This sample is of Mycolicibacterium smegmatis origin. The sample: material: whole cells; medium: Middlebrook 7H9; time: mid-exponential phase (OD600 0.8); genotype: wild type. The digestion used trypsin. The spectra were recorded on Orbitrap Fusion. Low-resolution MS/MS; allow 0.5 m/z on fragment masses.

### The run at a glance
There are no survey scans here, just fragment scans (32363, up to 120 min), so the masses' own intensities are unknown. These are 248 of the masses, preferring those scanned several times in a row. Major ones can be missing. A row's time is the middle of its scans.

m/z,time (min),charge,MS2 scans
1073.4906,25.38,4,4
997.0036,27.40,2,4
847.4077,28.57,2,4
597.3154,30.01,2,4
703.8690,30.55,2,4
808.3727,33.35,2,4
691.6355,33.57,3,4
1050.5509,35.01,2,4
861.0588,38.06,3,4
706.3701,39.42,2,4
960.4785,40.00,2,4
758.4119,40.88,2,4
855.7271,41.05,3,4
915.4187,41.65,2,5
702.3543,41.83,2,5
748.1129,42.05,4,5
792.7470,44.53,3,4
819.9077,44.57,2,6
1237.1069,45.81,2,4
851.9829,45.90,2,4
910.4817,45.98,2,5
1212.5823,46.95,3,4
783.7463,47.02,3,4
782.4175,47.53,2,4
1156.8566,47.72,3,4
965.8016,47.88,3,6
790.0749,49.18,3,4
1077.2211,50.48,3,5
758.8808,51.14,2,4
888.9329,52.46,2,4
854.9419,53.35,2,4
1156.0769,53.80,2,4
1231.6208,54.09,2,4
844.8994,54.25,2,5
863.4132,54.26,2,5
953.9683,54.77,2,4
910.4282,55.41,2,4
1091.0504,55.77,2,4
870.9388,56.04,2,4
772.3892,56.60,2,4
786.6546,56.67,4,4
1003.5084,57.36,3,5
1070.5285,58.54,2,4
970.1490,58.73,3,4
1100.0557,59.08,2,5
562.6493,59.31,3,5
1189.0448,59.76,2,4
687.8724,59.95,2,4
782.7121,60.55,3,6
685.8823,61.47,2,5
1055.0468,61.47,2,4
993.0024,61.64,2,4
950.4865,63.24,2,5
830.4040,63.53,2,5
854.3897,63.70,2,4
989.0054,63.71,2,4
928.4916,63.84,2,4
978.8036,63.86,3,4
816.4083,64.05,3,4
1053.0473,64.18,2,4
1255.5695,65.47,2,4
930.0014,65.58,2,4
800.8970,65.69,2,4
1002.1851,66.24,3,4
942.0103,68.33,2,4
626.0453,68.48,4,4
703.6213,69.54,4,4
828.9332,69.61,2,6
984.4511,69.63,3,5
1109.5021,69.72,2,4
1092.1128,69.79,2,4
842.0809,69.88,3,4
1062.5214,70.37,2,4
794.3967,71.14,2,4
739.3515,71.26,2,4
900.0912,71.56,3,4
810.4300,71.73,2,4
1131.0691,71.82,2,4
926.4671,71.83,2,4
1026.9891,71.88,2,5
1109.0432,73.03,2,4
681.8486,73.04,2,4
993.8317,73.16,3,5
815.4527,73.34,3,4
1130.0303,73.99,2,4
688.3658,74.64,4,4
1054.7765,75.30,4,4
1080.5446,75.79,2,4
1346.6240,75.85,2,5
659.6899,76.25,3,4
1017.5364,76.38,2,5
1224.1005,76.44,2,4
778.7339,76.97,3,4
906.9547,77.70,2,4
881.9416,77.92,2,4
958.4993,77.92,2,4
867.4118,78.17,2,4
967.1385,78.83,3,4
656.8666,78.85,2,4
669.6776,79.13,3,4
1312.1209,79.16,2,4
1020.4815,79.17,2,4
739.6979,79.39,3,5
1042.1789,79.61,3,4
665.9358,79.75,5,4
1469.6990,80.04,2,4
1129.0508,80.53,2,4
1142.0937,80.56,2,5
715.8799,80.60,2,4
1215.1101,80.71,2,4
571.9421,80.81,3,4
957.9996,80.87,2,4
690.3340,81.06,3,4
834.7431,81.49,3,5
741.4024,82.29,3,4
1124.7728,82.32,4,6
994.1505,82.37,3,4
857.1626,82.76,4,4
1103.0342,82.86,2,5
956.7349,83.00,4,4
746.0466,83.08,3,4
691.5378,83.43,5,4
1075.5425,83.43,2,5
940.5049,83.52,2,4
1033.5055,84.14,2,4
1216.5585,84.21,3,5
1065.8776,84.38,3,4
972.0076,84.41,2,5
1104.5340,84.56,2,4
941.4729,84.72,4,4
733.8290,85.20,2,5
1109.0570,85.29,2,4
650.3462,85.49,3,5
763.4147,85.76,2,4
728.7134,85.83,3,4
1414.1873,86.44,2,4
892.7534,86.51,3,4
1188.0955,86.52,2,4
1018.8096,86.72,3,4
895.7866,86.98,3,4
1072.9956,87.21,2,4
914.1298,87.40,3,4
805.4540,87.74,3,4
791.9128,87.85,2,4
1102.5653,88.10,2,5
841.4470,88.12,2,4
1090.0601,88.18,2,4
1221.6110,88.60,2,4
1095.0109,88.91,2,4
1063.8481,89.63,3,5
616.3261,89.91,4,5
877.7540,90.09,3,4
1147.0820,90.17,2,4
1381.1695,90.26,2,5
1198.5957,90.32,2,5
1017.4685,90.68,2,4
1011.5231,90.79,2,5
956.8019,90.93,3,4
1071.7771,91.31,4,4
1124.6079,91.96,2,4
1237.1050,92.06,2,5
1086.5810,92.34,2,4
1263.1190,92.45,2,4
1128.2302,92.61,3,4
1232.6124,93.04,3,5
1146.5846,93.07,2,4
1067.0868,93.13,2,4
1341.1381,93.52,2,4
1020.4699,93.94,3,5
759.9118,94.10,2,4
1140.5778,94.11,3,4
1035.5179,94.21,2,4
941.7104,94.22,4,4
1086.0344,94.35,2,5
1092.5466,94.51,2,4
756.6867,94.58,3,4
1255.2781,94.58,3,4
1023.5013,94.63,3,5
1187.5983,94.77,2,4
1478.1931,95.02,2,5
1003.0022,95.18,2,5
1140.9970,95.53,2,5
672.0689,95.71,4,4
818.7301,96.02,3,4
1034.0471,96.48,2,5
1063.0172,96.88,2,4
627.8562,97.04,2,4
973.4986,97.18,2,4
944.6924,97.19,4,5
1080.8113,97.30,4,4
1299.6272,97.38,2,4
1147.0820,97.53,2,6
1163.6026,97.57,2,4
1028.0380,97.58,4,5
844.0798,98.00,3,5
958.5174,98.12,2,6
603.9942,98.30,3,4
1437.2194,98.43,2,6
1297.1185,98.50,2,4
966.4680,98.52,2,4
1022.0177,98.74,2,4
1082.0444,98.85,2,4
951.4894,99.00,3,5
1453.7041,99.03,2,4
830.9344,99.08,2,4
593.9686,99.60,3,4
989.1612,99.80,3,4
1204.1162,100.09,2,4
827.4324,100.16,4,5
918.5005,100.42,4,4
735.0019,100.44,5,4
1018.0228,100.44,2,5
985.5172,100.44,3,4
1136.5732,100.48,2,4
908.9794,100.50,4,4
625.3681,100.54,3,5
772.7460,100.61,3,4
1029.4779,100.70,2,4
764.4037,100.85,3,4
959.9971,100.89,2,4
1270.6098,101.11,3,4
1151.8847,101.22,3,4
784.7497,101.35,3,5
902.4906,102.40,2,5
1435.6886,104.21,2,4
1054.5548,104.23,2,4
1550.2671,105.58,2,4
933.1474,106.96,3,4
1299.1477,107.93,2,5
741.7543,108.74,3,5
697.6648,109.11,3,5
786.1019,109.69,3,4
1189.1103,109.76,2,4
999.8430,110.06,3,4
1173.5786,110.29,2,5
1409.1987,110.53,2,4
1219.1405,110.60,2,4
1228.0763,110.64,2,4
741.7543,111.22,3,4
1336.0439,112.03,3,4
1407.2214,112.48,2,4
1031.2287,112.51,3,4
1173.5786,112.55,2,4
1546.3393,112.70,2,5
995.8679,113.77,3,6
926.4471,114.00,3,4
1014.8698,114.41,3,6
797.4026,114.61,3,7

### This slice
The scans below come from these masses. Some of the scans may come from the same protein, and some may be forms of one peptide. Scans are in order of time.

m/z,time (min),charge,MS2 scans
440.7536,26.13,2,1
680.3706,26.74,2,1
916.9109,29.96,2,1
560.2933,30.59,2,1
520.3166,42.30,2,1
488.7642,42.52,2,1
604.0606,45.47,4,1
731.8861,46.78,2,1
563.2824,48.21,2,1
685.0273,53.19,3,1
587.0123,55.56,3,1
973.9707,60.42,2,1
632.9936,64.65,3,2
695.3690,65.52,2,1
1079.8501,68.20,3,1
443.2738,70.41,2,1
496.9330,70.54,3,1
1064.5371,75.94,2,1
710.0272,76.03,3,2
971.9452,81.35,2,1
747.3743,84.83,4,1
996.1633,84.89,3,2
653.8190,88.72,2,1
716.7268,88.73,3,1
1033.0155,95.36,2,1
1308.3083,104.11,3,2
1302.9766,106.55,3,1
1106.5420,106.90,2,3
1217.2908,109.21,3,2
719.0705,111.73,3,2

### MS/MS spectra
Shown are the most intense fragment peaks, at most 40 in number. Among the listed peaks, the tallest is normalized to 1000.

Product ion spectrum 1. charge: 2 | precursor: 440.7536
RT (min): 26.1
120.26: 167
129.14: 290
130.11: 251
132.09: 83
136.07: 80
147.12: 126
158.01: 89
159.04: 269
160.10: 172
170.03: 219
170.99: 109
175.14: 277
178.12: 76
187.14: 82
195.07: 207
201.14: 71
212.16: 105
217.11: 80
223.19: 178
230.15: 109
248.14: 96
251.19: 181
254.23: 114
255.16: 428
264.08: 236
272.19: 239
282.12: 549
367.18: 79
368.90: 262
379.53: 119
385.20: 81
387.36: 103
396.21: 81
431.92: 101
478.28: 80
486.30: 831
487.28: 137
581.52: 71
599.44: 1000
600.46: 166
Candidate: SGHLTLPR [0.99]
From: Polyketide synthase (pks, Q3L885)
Fragment annotation: 175.14 y1; 254.23 a3 or y2-18; 255.16 y2-17; 264.08 b3-18; 272.19 y2; 282.12 b3; 368.90 y6^2+; 385.20 y3; 431.92 prec-18^2+; 478.28 b5-18; 486.30 y4; 487.28 y4 isotope; 581.52 y5-18; 599.44 y5; 600.46 y5 isotope

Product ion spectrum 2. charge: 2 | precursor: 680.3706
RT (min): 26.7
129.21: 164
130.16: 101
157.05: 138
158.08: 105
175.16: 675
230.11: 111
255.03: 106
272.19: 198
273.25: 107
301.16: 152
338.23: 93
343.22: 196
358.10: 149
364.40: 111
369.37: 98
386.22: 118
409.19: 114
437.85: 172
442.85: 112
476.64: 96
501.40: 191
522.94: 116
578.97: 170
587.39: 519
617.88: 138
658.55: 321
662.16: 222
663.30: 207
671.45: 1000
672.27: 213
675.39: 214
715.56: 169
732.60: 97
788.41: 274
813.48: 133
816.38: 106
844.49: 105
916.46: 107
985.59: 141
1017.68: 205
Candidate: ADRTQLGAATISR [0.99]
From: Beta-lactamase-like protein (MSMEI_3296, I7GB43)
Fragment annotation: 157.05 y1-18; 175.16 y1; 338.23 y7^2+; 343.22 b3; 442.85 b9^2+; 587.39 y11^2+; 671.45 prec-18^2+; 675.39 y7; 788.41 y8; 813.48 b8; 916.46 y9; 985.59 b10; 1017.68 y10

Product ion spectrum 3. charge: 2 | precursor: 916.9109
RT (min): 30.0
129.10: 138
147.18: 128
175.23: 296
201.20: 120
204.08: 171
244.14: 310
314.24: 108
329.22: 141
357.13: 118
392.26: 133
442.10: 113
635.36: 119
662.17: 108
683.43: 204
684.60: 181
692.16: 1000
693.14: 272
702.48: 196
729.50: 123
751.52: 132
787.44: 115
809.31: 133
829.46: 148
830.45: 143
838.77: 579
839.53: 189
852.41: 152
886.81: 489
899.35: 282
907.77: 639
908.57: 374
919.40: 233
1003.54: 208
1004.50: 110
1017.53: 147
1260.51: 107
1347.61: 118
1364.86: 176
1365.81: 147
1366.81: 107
Candidate: GADIESDQVGPENESSAK [0.99]
From: LacI-family transcriptional regulator (MSMEI_6617, I7FVR4)
Fragment annotation: 129.10 b2; 147.18 y1; 201.20 y2-17; 244.14 b3; 329.22 a4; 357.13 b4; 392.26 y4; 635.36 y6; 907.77 prec-18^2+; 1017.53 y10; 1260.51 y12; 1347.61 y13

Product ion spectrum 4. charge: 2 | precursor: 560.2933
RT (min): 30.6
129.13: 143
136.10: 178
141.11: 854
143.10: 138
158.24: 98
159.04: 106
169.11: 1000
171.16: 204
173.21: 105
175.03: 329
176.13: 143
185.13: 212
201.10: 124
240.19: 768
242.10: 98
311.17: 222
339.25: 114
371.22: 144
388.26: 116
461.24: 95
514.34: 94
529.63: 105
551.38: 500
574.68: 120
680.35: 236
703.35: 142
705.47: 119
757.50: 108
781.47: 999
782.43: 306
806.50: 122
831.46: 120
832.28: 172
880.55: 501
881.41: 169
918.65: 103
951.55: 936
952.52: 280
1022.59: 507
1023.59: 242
Candidate: PAAVTEYNVR [0.99]
From: MaoC family protein (MSMEG_1341, A0QS41)
Fragment annotation: 136.10 imm(Y); 141.11 a2; 158.24 y1-17; 169.11 b2; 175.03 y1; 240.19 b3; 311.17 a4; 339.25 b4; 371.22 y3-17; 388.26 y3; 680.35 y5; 781.47 y6; 782.43 y6 isotope; 880.55 y7; 881.41 y7 isotope; 951.55 y8; 952.52 y8 isotope; 1022.59 y9; 1023.59 y9 isotope

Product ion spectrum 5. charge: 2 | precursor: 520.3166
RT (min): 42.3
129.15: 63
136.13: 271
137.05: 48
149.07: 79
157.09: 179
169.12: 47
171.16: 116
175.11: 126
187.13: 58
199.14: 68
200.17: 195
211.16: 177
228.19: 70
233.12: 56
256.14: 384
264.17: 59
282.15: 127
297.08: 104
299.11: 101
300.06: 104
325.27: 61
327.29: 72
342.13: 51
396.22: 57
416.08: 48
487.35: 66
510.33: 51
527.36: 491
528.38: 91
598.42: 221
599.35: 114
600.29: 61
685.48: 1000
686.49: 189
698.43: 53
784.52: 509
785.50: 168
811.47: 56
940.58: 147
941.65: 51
Candidate: VGVVSAPALAR [0.99]
From: Histidinol-phosphatase (MSMEG_2083, A0QU56)
Fragment annotation: 129.15 a2; 157.09 b2; 175.11 y1; 256.14 b3; 264.17 y5^2+; 300.06 y6^2+; 327.29 a4; 510.33 y5-17; 527.36 y5; 528.38 y5 isotope; 598.42 y6; 599.35 y6 isotope; 685.48 y7; 686.49 y7 isotope; 784.52 y8; 785.50 y8 isotope; 940.58 y10; 941.65 y10 isotope

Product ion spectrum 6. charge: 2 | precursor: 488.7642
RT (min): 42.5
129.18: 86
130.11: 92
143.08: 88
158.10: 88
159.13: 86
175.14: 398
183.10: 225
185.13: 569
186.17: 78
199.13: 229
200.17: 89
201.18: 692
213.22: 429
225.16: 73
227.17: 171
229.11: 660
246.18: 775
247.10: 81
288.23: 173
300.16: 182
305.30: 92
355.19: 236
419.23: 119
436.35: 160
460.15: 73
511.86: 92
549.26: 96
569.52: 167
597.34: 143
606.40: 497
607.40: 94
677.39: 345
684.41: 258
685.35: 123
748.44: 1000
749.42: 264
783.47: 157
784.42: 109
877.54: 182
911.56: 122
Candidate: VEAAGLNFR [0.99]
From: Polyketide synthase (pks, Q3L885)
Fragment annotation: 158.10 y1-17; 175.14 y1; 201.18 a2; 229.11 b2; 300.16 b3; 419.23 y3-17; 436.35 y3; 549.26 y4; 606.40 y5; 607.40 y5 isotope; 677.39 y6; 748.44 y7; 749.42 y7 isotope; 877.54 y8

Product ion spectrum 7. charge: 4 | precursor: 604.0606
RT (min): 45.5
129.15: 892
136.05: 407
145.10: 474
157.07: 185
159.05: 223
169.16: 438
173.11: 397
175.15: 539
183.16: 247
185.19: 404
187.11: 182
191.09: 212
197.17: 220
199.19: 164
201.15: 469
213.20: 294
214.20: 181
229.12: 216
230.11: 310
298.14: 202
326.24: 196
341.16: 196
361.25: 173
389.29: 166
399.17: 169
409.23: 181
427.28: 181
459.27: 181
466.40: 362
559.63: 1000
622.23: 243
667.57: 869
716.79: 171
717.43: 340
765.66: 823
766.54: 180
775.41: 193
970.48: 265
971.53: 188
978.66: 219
Candidate: VETKPDLTPVTDADRGAEETLR [0.99]
From: Histidinol-phosphatase (MSMEG_2083, A0QU56)
Fragment annotation: 157.07 y1-18; 175.15 y1; 201.15 a2; 229.12 b2; 230.11 b4^2+; 389.29 y3; 466.40 y8^2+; 559.63 y10^2+; 667.57 y12^2+; 716.79 y13^2+; 765.66 y14^2+; 775.41 y7; 978.66 y18^2+

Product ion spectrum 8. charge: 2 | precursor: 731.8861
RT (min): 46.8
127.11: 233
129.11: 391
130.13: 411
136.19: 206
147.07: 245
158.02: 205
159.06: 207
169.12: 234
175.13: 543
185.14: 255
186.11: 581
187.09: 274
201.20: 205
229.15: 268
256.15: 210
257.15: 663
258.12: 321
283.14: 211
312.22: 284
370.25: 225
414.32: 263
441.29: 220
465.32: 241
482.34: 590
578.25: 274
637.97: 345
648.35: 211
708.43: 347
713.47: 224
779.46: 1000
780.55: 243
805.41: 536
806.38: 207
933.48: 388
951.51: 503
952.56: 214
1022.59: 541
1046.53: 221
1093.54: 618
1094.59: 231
Candidate: NAALAAGDAPEPPLR [0.99]
From: D-inositol 3-phosphate glycosyltransferase (mshA, A0QQZ8)
Fragment annotation: 158.02 a2 or y1-17; 169.12 b2-17; 175.13 y1; 186.11 b2; 229.15 a3; 257.15 b3; 370.25 b4; 441.29 b5; 465.32 y4-17; 482.34 y4; 708.43 y6; 779.46 y7; 780.55 y7 isotope; 951.51 y9; 952.56 y9 isotope; 1022.59 y10; 1093.54 y11; 1094.59 y11 isotope

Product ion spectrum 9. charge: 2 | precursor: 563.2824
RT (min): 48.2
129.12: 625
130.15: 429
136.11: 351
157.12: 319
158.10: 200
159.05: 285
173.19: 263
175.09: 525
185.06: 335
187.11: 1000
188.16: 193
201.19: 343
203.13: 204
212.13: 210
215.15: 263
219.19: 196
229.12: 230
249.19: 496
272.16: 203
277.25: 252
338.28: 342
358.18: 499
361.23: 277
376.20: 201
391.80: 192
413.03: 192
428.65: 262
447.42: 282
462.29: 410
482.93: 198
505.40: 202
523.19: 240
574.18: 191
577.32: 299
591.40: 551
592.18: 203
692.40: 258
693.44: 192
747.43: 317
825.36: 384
Candidate: YLVPEADYR [0.60]; or TLENYFPNK [0.05]; or anything else [0.35]
The evidence is split between these peptides.
From: Beta-lactamase-like protein (MSMEI_3296, I7GB43), if the peptide is right
Fragment annotation, taking the likeliest candidate: 157.12 y1-18; 175.09 y1; 249.19 a2; 277.25 b2; 338.28 y2; 358.18 b3-18; 376.20 b3

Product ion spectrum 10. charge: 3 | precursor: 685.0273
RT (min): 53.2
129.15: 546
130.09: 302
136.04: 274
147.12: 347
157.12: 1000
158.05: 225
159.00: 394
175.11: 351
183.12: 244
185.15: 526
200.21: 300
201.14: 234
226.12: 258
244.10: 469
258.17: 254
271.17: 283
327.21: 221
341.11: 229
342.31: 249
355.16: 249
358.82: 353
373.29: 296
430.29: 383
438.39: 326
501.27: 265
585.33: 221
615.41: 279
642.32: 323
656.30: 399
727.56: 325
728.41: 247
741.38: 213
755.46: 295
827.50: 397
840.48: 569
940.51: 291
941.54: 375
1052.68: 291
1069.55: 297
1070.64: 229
Candidate: RAVEEGILDTEALSHVGTR [0.90]
From: Agmatinase (MSMEI_4349, I7GDH8)
Fragment annotation: 129.15 a1; 157.12 y1-18; 175.11 y1; 200.21 a2; 258.17 y2-18; 327.21 b3; 585.33 b5; 642.32 b6; 656.30 y6; 755.46 b7; 840.48 y8

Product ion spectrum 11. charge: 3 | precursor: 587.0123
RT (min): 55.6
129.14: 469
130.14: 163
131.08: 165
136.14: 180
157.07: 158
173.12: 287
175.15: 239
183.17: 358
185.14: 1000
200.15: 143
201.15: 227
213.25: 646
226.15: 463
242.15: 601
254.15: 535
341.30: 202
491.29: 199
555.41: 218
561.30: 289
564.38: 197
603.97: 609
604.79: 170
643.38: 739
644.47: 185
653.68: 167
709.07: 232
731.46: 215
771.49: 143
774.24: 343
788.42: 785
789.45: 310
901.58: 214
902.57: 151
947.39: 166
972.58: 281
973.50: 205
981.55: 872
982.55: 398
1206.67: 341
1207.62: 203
Candidate: IVLQVPKPLQPQQDR [0.99]
From: Polyketide synthase (pks, Q3L885)
Fragment annotation: 157.07 y1-18; 175.15 y1; 185.14 a2; 213.25 b2; 491.29 y8^2+; 555.41 y9^2+; 603.97 y10^2+; 643.38 y5; 644.47 y5 isotope; 653.68 y11^2+; 771.49 y6; 774.24 y13^2+; 981.55 y8; 982.55 y8 isotope; 1206.67 y10; 1207.62 y10 isotope

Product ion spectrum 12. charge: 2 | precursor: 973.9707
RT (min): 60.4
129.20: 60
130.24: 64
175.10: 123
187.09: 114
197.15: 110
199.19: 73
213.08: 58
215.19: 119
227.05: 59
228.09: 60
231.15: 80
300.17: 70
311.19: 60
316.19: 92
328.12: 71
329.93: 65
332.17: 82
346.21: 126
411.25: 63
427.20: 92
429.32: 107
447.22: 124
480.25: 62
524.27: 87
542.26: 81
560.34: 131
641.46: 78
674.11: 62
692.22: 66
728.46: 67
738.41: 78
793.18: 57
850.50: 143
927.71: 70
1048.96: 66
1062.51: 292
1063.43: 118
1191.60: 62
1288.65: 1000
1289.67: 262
Candidate: LTETDVPEPDEGYVQVR [0.90]
From: Polyketide synthase (pks, Q3L885)
Fragment annotation: 175.10 y1; 187.09 a2; 197.15 b2-18; 215.19 b2; 316.19 a3; 427.20 b4-18; 542.26 b5-18; 560.34 b5; 641.46 b6-18; 728.46 a7; 738.41 b7-18; 850.50 y7; 1062.51 y9; 1063.43 y9 isotope; 1191.60 y10; 1288.65 y11; 1289.67 y11 isotope

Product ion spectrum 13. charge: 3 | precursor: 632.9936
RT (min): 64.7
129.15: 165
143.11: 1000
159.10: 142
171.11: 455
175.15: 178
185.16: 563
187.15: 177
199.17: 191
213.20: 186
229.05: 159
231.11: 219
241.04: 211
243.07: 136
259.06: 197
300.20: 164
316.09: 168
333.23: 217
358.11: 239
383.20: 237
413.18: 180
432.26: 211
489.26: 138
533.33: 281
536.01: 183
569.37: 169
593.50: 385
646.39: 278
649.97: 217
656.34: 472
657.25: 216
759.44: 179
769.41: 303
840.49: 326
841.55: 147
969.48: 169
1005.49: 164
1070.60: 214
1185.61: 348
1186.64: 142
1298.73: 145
Compared with scan 10, this peptide measures about 156.10 Da lighter. Recurring here: scan 10's y1, y6 and y8. Moved by the same mass: scan 10's b3 to 171.11 (b2 here).
Candidate: AVEEGILDTEALSHVGTR [0.99]
From: Agmatinase (MSMEI_4349, I7GDH8)
Fragment annotation: 143.11 a2; 171.11 b2; 175.15 y1; 259.06 y2-17; 300.20 b3; 316.09 y3-17; 333.23 y3; 432.26 y4; 533.33 y15^3+; 536.01 y10^2+; 569.37 y5; 593.50 y11^2+; 649.97 y12^2+; 656.34 y6; 657.25 y6 isotope; 769.41 y7; 840.49 y8; 841.55 y8 isotope; 969.48 y9; 1070.60 y10; 1185.61 y11; 1186.64 y11 isotope; 1298.73 y12

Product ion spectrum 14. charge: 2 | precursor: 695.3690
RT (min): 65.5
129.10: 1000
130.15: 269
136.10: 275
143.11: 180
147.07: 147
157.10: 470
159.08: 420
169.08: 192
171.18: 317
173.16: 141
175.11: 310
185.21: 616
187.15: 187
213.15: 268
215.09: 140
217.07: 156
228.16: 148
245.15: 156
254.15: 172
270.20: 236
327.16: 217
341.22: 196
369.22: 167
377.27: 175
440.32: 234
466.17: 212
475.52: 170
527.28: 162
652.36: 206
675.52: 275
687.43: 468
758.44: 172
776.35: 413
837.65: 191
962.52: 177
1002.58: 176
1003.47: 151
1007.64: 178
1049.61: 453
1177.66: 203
Candidate: LVQSWTGLQAMR [0.99]
From: Acyl-CoA dehydrogenase IpdE1 (ipdE1, A0R4Z9)
Fragment annotation: 157.10 y1-18; 159.08 imm(W); 175.11 y1; 185.21 a2; 213.15 b2; 341.22 b3; 377.27 y3; 675.52 y6; 758.44 y7-18; 776.35 y7; 962.52 y8; 1049.61 y9; 1177.66 y10

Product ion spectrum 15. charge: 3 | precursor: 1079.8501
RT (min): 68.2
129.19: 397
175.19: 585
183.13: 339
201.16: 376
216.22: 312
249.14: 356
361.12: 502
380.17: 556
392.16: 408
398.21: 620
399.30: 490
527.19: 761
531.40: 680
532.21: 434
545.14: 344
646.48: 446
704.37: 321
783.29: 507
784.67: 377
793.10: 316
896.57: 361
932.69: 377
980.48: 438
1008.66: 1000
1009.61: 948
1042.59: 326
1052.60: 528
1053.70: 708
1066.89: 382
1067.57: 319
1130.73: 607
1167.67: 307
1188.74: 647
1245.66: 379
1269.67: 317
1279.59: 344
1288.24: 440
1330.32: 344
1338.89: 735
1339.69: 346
Candidate: EAGGTFTSIDGADGPHGGSALATN[+0.9840]GVLHDAVVSR [0.85]; or anything else [0.15]
From: Histidinol-phosphatase (MSMEG_2083, A0QU56)
Fragment annotation: 175.19 y1; 183.13 b2-18; 201.16 b2; 361.12 y3; 398.21 b5-18; 531.40 y5; 646.48 y6; 783.29 y7; 896.57 y8; 980.48 y20^2+; 1008.66 y21^2+; 1052.60 y10; 1167.67 y11; 1279.59 b14

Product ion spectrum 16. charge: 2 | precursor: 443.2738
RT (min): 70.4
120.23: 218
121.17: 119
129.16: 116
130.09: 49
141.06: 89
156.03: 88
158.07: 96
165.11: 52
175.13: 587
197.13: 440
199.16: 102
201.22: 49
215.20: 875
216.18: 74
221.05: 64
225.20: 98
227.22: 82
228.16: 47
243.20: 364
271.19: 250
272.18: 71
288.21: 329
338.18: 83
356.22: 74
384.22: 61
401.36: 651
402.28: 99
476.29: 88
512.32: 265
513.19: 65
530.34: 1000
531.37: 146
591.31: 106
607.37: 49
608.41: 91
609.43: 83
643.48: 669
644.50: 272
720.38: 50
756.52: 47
Candidate: ELLEILR [0.98]
From: Agmatinase (MSMEI_4349, I7GDH8)
Fragment annotation: 158.07 y1-17; 175.13 y1; 215.20 a2; 225.20 b2-18; 243.20 b2; 271.19 y2-17; 288.21 y2; 338.18 b3-18; 356.22 b3; 384.22 y3-17; 401.36 y3; 402.28 y3 isotope; 512.32 y4-18; 513.19 y4-18 isotope; 530.34 y4; 531.37 y4 isotope; 643.48 y5; 644.50 y5 isotope; 756.52 y6

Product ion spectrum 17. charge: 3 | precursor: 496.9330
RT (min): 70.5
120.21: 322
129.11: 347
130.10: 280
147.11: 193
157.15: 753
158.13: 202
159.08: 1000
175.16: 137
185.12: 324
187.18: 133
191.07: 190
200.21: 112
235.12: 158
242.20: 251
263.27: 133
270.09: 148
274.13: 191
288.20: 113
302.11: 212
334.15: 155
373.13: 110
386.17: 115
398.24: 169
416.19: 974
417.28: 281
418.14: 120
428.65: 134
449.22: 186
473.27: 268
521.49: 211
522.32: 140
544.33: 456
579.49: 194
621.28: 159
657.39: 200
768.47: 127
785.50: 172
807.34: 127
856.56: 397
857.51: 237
Candidate: LAFDWAQLKPGDK [0.99]
From: Polyketide synthase (pks, Q3L885)
Fragment annotation: 120.21 imm(F); 129.11 y1-18; 147.11 y1; 157.15 a2; 159.08 imm(W); 185.12 b2; 302.11 y3-17; 398.24 y4-18; 416.19 y4; 417.28 y4 isotope; 428.65 y8^2+; 473.27 b8^2+; 544.33 y5; 579.49 y10^2+; 657.39 y6; 785.50 y7; 856.56 y8; 857.51 y8 isotope

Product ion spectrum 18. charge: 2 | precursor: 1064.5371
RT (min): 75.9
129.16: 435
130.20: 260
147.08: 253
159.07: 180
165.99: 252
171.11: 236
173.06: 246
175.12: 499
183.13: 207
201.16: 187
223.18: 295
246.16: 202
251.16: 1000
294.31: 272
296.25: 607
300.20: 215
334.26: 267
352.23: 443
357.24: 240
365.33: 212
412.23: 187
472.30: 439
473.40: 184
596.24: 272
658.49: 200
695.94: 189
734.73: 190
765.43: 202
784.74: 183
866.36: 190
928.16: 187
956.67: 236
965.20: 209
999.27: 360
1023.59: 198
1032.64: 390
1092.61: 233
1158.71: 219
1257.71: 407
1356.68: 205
Candidate: IHTYAADVGDEAQVADLLAR [0.99]
From: Polyketide synthase (pks, Q3L885)
Fragment annotation: 175.12 y1; 223.18 a2; 246.16 y2; 251.16 b2; 334.26 b3-18; 352.23 b3; 472.30 y4; 473.40 y4 isotope; 658.49 y6; 956.67 y9; 1257.71 y12; 1356.68 y13

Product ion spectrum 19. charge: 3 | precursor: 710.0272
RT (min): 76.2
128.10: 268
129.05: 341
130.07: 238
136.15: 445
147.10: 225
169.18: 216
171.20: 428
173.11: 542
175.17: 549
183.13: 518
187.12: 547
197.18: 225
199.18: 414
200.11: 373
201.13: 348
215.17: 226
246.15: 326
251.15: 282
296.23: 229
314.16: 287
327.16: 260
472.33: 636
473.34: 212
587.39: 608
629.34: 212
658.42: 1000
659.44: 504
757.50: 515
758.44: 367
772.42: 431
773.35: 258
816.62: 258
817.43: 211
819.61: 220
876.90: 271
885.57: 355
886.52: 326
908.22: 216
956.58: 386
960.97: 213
Same neutral mass as scan 18, at another charge and at about the same time. Recurring here: scan 18's b2, y1, y2, y4, y6 and y9.
Candidate: IHTYAADVGDEAQVADLLAR [0.99]
From: Polyketide synthase (pks, Q3L885)
Fragment annotation: 136.15 imm(Y); 175.17 y1; 246.15 y2; 251.15 b2; 472.33 y4; 473.34 y4 isotope; 587.39 y5; 629.34 y12^2+ or a6; 658.42 y6; 659.44 y6 isotope; 757.50 y7; 772.42 b7; 773.35 b7 isotope; 876.90 b17-17^2+ or b17-18^2+; 885.57 y8; 956.58 y9

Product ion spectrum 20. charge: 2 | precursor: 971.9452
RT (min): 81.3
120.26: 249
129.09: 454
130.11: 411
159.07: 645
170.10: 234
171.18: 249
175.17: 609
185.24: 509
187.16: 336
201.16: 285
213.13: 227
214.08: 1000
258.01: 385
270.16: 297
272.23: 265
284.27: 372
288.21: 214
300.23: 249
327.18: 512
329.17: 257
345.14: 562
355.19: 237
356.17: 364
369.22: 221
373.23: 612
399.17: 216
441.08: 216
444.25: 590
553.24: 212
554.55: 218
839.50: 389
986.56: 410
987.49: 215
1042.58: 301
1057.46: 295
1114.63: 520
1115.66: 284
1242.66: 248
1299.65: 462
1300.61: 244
Candidate: WWAAEGQGAFGSFNGTTR [0.99]
From: Histidinol-phosphatase (MSMEG_2083, A0QU56)
Fragment annotation: 120.26 imm(F); 175.17 y1; 345.14 a2; 355.19 b2-18; 373.23 b2; 444.25 b3; 839.50 y8; 986.56 y9; 987.49 y9 isotope; 1057.46 y10; 1114.63 y11; 1115.66 y11 isotope; 1242.66 y12; 1299.65 y13; 1300.61 y13 isotope

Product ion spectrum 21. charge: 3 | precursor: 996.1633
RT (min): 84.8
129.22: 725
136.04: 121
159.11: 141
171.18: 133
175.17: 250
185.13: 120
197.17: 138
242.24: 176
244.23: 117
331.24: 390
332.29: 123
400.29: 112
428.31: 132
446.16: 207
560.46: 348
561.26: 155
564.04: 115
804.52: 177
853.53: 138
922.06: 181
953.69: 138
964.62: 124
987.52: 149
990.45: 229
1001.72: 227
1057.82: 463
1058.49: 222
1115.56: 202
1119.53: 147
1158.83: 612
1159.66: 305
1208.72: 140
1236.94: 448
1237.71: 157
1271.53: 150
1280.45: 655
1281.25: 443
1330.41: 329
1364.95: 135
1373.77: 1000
Candidate: KLSVSGVSDLSAASLSYSDLTTGWDDRR [0.90]
From: Histidinol-phosphatase (MSMEG_2083, A0QU56)
Fragment annotation: 136.04 imm(Y); 159.11 imm(W); 175.17 y1; 242.24 b2; 331.24 y2; 400.29 a4; 428.31 b4; 446.16 y3; 560.46 y9^2+; 561.26 y4; 804.52 y6; 922.06 y16^2+; 953.69 y27^3+; 990.45 prec-18^3+; 1057.82 y19^2+; 1119.53 y9; 1158.83 y21^2+; 1236.94 y23^2+; 1280.45 y24^2+

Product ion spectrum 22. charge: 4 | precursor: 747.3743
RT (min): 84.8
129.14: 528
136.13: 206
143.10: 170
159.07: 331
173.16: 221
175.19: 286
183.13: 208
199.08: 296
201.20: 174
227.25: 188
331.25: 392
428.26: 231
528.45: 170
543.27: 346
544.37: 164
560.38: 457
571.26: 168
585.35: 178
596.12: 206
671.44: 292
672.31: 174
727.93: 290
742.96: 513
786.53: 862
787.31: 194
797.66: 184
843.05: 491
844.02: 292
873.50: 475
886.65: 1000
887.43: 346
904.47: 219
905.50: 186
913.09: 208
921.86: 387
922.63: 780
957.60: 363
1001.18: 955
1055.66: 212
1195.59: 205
The same neutral mass as scan 21, at another charge and at about the same time. Recurring here: scan 21's y1, y2, y9^2+ and y16^2+.
Candidate: KLSVSGVSDLSAASLSYSDLTTGWDDRR [0.99]
From: Histidinol-phosphatase (MSMEG_2083, A0QU56)
Fragment annotation: 136.13 imm(Y); 159.07 imm(W); 175.19 y1; 331.25 y2; 428.26 b4 or y3-18; 543.27 y4-18; 544.37 y4-18 isotope; 560.38 y9^2+; 671.44 b7; 786.53 y13^2+; 843.05 y14^2+; 873.50 b9; 886.65 y15^2+; 913.09 y16-18^2+; 921.86 y16^2+; 957.60 y17^2+; 1001.18 y18^2+; 1055.66 b11-18

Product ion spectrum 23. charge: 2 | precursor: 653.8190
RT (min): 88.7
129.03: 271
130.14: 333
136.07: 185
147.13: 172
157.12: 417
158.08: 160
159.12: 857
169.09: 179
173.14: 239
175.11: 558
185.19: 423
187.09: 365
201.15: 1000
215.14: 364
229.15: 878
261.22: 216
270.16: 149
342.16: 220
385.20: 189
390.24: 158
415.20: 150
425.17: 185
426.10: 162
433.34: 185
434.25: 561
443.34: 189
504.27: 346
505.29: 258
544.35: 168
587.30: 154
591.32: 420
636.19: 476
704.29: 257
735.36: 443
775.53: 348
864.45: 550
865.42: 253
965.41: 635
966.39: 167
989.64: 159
Candidate: DLLTEVSDGMAR [0.99]
From: Polyketide synthase (pks, Q3L885)
Fragment annotation: 157.12 y1-18; 175.11 y1; 201.15 a2; 229.15 b2; 342.16 b3; 415.20 a4; 425.17 b4-18; 434.25 y4; 443.34 b4; 544.35 a5; 587.30 y11-18^2+; 636.19 y6; 735.36 y7; 864.45 y8; 865.42 y8 isotope; 965.41 y9; 966.39 y9 isotope

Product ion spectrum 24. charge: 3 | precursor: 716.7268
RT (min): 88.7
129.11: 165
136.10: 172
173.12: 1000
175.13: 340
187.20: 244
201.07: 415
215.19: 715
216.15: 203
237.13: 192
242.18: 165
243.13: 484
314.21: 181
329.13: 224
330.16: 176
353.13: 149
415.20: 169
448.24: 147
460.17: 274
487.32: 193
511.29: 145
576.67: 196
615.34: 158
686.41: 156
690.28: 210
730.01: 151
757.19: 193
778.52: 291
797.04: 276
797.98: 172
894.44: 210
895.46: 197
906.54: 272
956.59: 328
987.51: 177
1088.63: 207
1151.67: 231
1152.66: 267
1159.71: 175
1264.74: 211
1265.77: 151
Candidate: LEAEITNLLSAVHAAQGPSVK [0.99]
From: Polyketide synthase (pks, Q3L885)
Fragment annotation: 129.11 y1-18; 215.19 a2; 243.13 b2; 314.21 b3; 415.20 a4; 448.24 y9^2+; 460.17 y14^3+; 487.32 y5; 576.67 y12^2+; 615.34 y6; 686.41 y7; 797.04 y16^2+; 894.44 y9; 1151.67 y12; 1264.74 y13; 1265.77 y13 isotope

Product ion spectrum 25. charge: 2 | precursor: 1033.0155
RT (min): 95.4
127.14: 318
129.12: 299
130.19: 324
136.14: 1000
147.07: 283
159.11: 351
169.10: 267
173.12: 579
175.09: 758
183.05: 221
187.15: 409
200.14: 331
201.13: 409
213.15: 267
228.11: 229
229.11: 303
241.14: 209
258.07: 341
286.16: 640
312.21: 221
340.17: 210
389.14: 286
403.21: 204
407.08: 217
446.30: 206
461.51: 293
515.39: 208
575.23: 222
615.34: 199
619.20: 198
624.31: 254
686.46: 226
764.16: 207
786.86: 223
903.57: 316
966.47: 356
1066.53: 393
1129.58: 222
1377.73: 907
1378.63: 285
Candidate: VWSSLDPDVYTVQSVVDR [0.90]
From: Transcriptional regulator (MSMEG_0091, A0QNL9)
Fragment annotation: 136.14 imm(Y); 159.11 imm(W); 175.09 y1; 258.07 a2; 286.16 b2; 389.14 y3; 575.23 y5; 903.57 y8; 1066.53 y9; 1377.73 y12; 1378.63 y12 isotope

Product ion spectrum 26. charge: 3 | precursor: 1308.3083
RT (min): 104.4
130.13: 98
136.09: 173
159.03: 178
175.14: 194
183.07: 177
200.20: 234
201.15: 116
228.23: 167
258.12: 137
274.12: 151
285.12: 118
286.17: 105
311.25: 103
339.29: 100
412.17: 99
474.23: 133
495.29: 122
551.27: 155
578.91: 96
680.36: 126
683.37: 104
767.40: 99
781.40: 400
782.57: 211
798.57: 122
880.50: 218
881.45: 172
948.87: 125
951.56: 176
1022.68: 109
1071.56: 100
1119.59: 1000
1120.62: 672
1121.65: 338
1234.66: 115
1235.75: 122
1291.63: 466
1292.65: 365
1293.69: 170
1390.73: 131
Candidate: QVGLDTAIAHGM[+15.9949]LTMGLGGGYVTSWVGDPAAVTEYNVR [0.45]; or QVGLDTAIAHGMLTM[+15.9949]GLGGGYVTSWVGDPAAVTEYNVR [0.45]
Localization is not certain.
From: MaoC family protein (MSMEG_1341, A0QS41)
Fragment annotation, taking the likeliest candidate: 136.09 imm(Y); 159.03 imm(W); 175.14 y1; 200.20 a2; 228.23 b2; 274.12 y2; 285.12 b3; 495.29 b5-18; 551.27 y4; 680.36 y5; 781.40 y6; 782.57 y6 isotope; 798.57 b8; 880.50 y7; 948.87 b20^2+; 951.56 y8; 1022.68 y9; 1119.59 y10; 1120.62 y10 isotope; 1234.66 y11; 1291.63 y12; 1292.65 y12 isotope; 1390.73 y13

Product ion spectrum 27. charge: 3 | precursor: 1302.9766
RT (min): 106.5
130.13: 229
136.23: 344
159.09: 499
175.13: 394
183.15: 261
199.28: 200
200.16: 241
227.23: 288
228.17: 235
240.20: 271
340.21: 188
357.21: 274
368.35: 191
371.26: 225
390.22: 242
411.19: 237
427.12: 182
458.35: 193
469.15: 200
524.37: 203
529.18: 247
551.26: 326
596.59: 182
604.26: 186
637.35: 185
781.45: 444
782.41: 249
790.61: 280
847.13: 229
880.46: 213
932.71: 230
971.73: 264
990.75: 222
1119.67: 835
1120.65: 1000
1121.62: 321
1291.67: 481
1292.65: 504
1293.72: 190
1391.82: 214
Compared with scan 4, the neutral mass is about 2787.34 Da heavier. Recurring here: that scan's y1, y6 and y7.
Candidate: QVGLDTAIAHGMLTMGLGGGYVTSWVGDPAAVTEYNVR [0.60]; or anything else [0.40]
From: MaoC family protein (MSMEG_1341, A0QS41), if the peptide is right
Fragment annotation: 136.23 imm(Y); 159.09 imm(W); 175.13 y1; 200.16 a2; 371.26 y3-17; 551.26 y4; 781.45 y6; 782.41 y6 isotope; 880.46 y7; 932.71 y17^2+ or b20-17^2+; 1119.67 y10; 1291.67 y12; 1391.82 b14-17

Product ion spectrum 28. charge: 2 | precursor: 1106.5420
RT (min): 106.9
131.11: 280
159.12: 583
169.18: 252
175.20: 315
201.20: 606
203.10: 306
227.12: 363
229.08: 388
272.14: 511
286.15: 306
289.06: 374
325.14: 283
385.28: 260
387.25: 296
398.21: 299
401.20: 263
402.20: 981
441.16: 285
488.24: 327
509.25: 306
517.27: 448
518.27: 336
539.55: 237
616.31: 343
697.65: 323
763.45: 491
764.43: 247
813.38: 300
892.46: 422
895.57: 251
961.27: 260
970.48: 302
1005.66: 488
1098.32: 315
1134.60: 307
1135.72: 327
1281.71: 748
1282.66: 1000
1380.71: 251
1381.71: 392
Candidate: SALDSETQVFELEFVDLGGR [0.99]
From: Polyketide synthase (pks, Q3L885)
Fragment annotation: 131.11 a2; 159.12 b2; 175.20 y1; 272.14 b3; 289.06 y3; 385.28 y4-17; 387.25 b4; 402.20 y4; 517.27 y5; 616.31 y6; 763.45 y7; 764.43 y7 isotope; 892.46 y8; 1005.66 y9; 1134.60 y10; 1281.71 y11; 1380.71 y12

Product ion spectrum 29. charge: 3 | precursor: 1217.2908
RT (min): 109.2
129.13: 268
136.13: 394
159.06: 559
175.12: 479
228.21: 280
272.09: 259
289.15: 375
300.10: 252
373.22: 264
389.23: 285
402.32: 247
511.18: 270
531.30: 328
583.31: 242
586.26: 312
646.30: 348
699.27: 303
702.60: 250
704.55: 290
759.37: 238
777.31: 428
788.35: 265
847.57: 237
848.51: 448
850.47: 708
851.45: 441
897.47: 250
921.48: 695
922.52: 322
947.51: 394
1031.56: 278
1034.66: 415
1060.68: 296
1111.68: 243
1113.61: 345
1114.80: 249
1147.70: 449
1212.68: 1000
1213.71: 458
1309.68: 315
Candidate: LLYTLGWHEVPPPPSADDAVGTWLIAGFDELAAK [0.90]
From: Polyketide synthase (pks, Q3L885)
Fragment annotation: 129.13 y1-18; 136.13 imm(Y); 159.06 imm(W); 272.09 y3-17; 289.15 y3; 373.22 b3-17; 402.32 y4; 531.30 y5; 646.30 y6; 847.57 b7; 850.47 y8; 851.45 y8 isotope; 921.48 y9; 922.52 y9 isotope; 1034.66 y10; 1113.61 b9; 1114.80 b9 isotope; 1147.70 y11; 1212.68 b10; 1213.71 b10 isotope; 1309.68 b11

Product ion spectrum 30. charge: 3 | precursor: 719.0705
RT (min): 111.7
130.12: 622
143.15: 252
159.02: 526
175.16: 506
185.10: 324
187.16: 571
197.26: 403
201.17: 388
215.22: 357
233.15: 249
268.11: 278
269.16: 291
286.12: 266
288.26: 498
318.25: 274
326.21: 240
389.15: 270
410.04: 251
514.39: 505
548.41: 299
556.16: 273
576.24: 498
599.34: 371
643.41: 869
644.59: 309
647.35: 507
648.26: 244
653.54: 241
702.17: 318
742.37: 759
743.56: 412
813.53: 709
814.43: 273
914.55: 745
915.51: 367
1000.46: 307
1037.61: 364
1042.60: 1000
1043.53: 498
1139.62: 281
Candidate: LTAAAQDVETIGATAVELLLR [0.99]
From: LacI-family transcriptional regulator (MSMEI_6617, I7FVR4)
Fragment annotation: 175.16 y1; 187.16 a2; 201.17 y3^2+; 215.22 b2; 268.11 b3-18; 269.16 b3-17; 286.12 b3; 288.26 y2; 514.39 y4; 548.41 b11-18^2+; 643.41 y5; 644.59 y5 isotope; 813.53 y7; 814.43 y7 isotope; 914.55 y8; 915.51 y8 isotope; 1000.46 b10; 1042.60 y10; 1043.53 y10 isotope

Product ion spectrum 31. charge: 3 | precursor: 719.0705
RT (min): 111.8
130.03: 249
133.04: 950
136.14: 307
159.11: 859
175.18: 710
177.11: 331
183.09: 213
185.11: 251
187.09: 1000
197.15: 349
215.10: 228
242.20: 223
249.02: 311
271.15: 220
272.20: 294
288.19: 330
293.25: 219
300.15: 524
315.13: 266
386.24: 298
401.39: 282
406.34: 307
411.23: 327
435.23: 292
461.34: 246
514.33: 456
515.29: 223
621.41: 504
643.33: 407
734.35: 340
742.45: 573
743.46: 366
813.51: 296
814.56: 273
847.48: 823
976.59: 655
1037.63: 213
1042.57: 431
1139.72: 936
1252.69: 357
Same precursor as scan 30 and at about the same time. Recurring here: scan 30's b2, y1, y2, y4, y5, y7 and y10.
Candidate: LTAAAQDVETIGATAVELLLR [0.90]
From: LacI-family transcriptional regulator (MSMEI_6617, I7FVR4)
Fragment annotation: 175.18 y1; 187.09 a2; 215.10 b2; 271.15 y2-17; 288.19 y2; 401.39 y3; 514.33 y4; 621.41 b13^2+; 643.33 y5; 742.45 y6; 813.51 y7; 1042.57 y10

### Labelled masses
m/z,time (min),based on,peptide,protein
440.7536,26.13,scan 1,SGHLTLPR,pks
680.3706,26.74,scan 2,ADRTQLGAATISR,Beta-lactamase-like protein (I7GB43)
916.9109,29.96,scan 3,GADIESDQVGPENESSAK,LacI-family transcriptional regulator (I7FVR4)
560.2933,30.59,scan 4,PAAVTEYNVR,MaoC family protein (A0QS41)
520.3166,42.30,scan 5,VGVVSAPALAR,Histidinol-phosphatase (A0QU56)
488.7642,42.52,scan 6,VEAAGLNFR,pks
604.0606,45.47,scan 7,VETKPDLTPVTDADRGAEETLR,Histidinol-phosphatase (A0QU56)
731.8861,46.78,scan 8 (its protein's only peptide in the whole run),NAALAAGDAPEPPLR,mshA (rests on one peptide)
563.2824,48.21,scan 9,YLVPEADYR (uncertain),"Beta-lactamase-like protein (I7GB43), if the peptide is right"
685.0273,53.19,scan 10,RAVEEGILDTEALSHVGTR,Agmatinase (I7GDH8)
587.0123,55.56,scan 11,IVLQVPKPLQPQQDR,pks
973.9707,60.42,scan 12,LTETDVPEPDEGYVQVR,pks
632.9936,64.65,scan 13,AVEEGILDTEALSHVGTR,Agmatinase (I7GDH8)
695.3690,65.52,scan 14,LVQSWTGLQAMR,ipdE1
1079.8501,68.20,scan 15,EAGGTFTSIDGADGPHGGSALATN[+0.9840]GVLHDAVVSR,Histidinol-phosphatase (A0QU56)
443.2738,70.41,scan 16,ELLEILR,Agmatinase (I7GDH8)
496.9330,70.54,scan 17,LAFDWAQLKPGDK,pks
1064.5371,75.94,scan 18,IHTYAADVGDEAQVADLLAR,pks
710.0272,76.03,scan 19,IHTYAADVGDEAQVADLLAR,pks
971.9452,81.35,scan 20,WWAAEGQGAFGSFNGTTR,Histidinol-phosphatase (A0QU56)
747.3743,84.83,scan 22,KLSVSGVSDLSAASLSYSDLTTGWDDRR,Histidinol-phosphatase (A0QU56)
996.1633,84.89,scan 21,KLSVSGVSDLSAASLSYSDLTTGWDDRR,Histidinol-phosphatase (A0QU56)
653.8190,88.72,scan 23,DLLTEVSDGMAR,pks
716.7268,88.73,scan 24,LEAEITNLLSAVHAAQGPSVK,pks
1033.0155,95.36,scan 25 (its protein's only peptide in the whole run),VWSSLDPDVYTVQSVVDR,Transcriptional regulator (A0QNL9) (rests on one peptide)
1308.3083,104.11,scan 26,QVGLDTAIAHGM[+15.9949]LTMGLGGGYVTSWVGDPAAVTEYNVR (site uncertain),MaoC family protein (A0QS41)
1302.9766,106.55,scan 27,QVGLDTAIAHGMLTMGLGGGYVTSWVGDPAAVTEYNVR (uncertain),"MaoC family protein (A0QS41), if the peptide is right"
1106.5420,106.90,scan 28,SALDSETQVFELEFVDLGGR,pks
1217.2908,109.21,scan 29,LLYTLGWHEVPPPPSADDAVGTWLIAGFDELAAK,pks
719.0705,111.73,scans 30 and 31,LTAAAQDVETIGATAVELLLR,LacI-family transcriptional regulator (I7FVR4)

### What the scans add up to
- Scans 1, 6, 11, 12, 17, 18, 19, 23, 24, 28 and 29: 10 peptides of Polyketide synthase (pks, Q3L885). These scans cover residues 2712-2731, 2760-2793, 2848-2868, 2959-2966, 2985-3010, 3093-3105, 3238-3249, 3281-3295 and 3349-3368 of its 3652 residues.
- Scans 3, 30 and 31: 2 peptides of LacI-family transcriptional regulator (MSMEI_6617, I7FVR4). These scans cover residues 148-165 and 285-305 of its 332 residues.
- Scans 4 and 26: 2 peptides of MaoC family protein (MSMEG_1341, A0QS41). These scans cover residues 49-86 of its 142 residues. Scan 27 may belong here too.
- Scans 5, 7, 15, 20, 21 and 22: 5 peptides of Histidinol-phosphatase (MSMEG_2083, A0QU56). These scans cover residues 33-54, 114-124, 126-171 and 223-256 of its 260 residues.
- Scans 10, 13 and 16: 3 peptides of Agmatinase (MSMEI_4349, I7GDH8). These scans cover residues 173-191 and 266-272 of its 319 residues.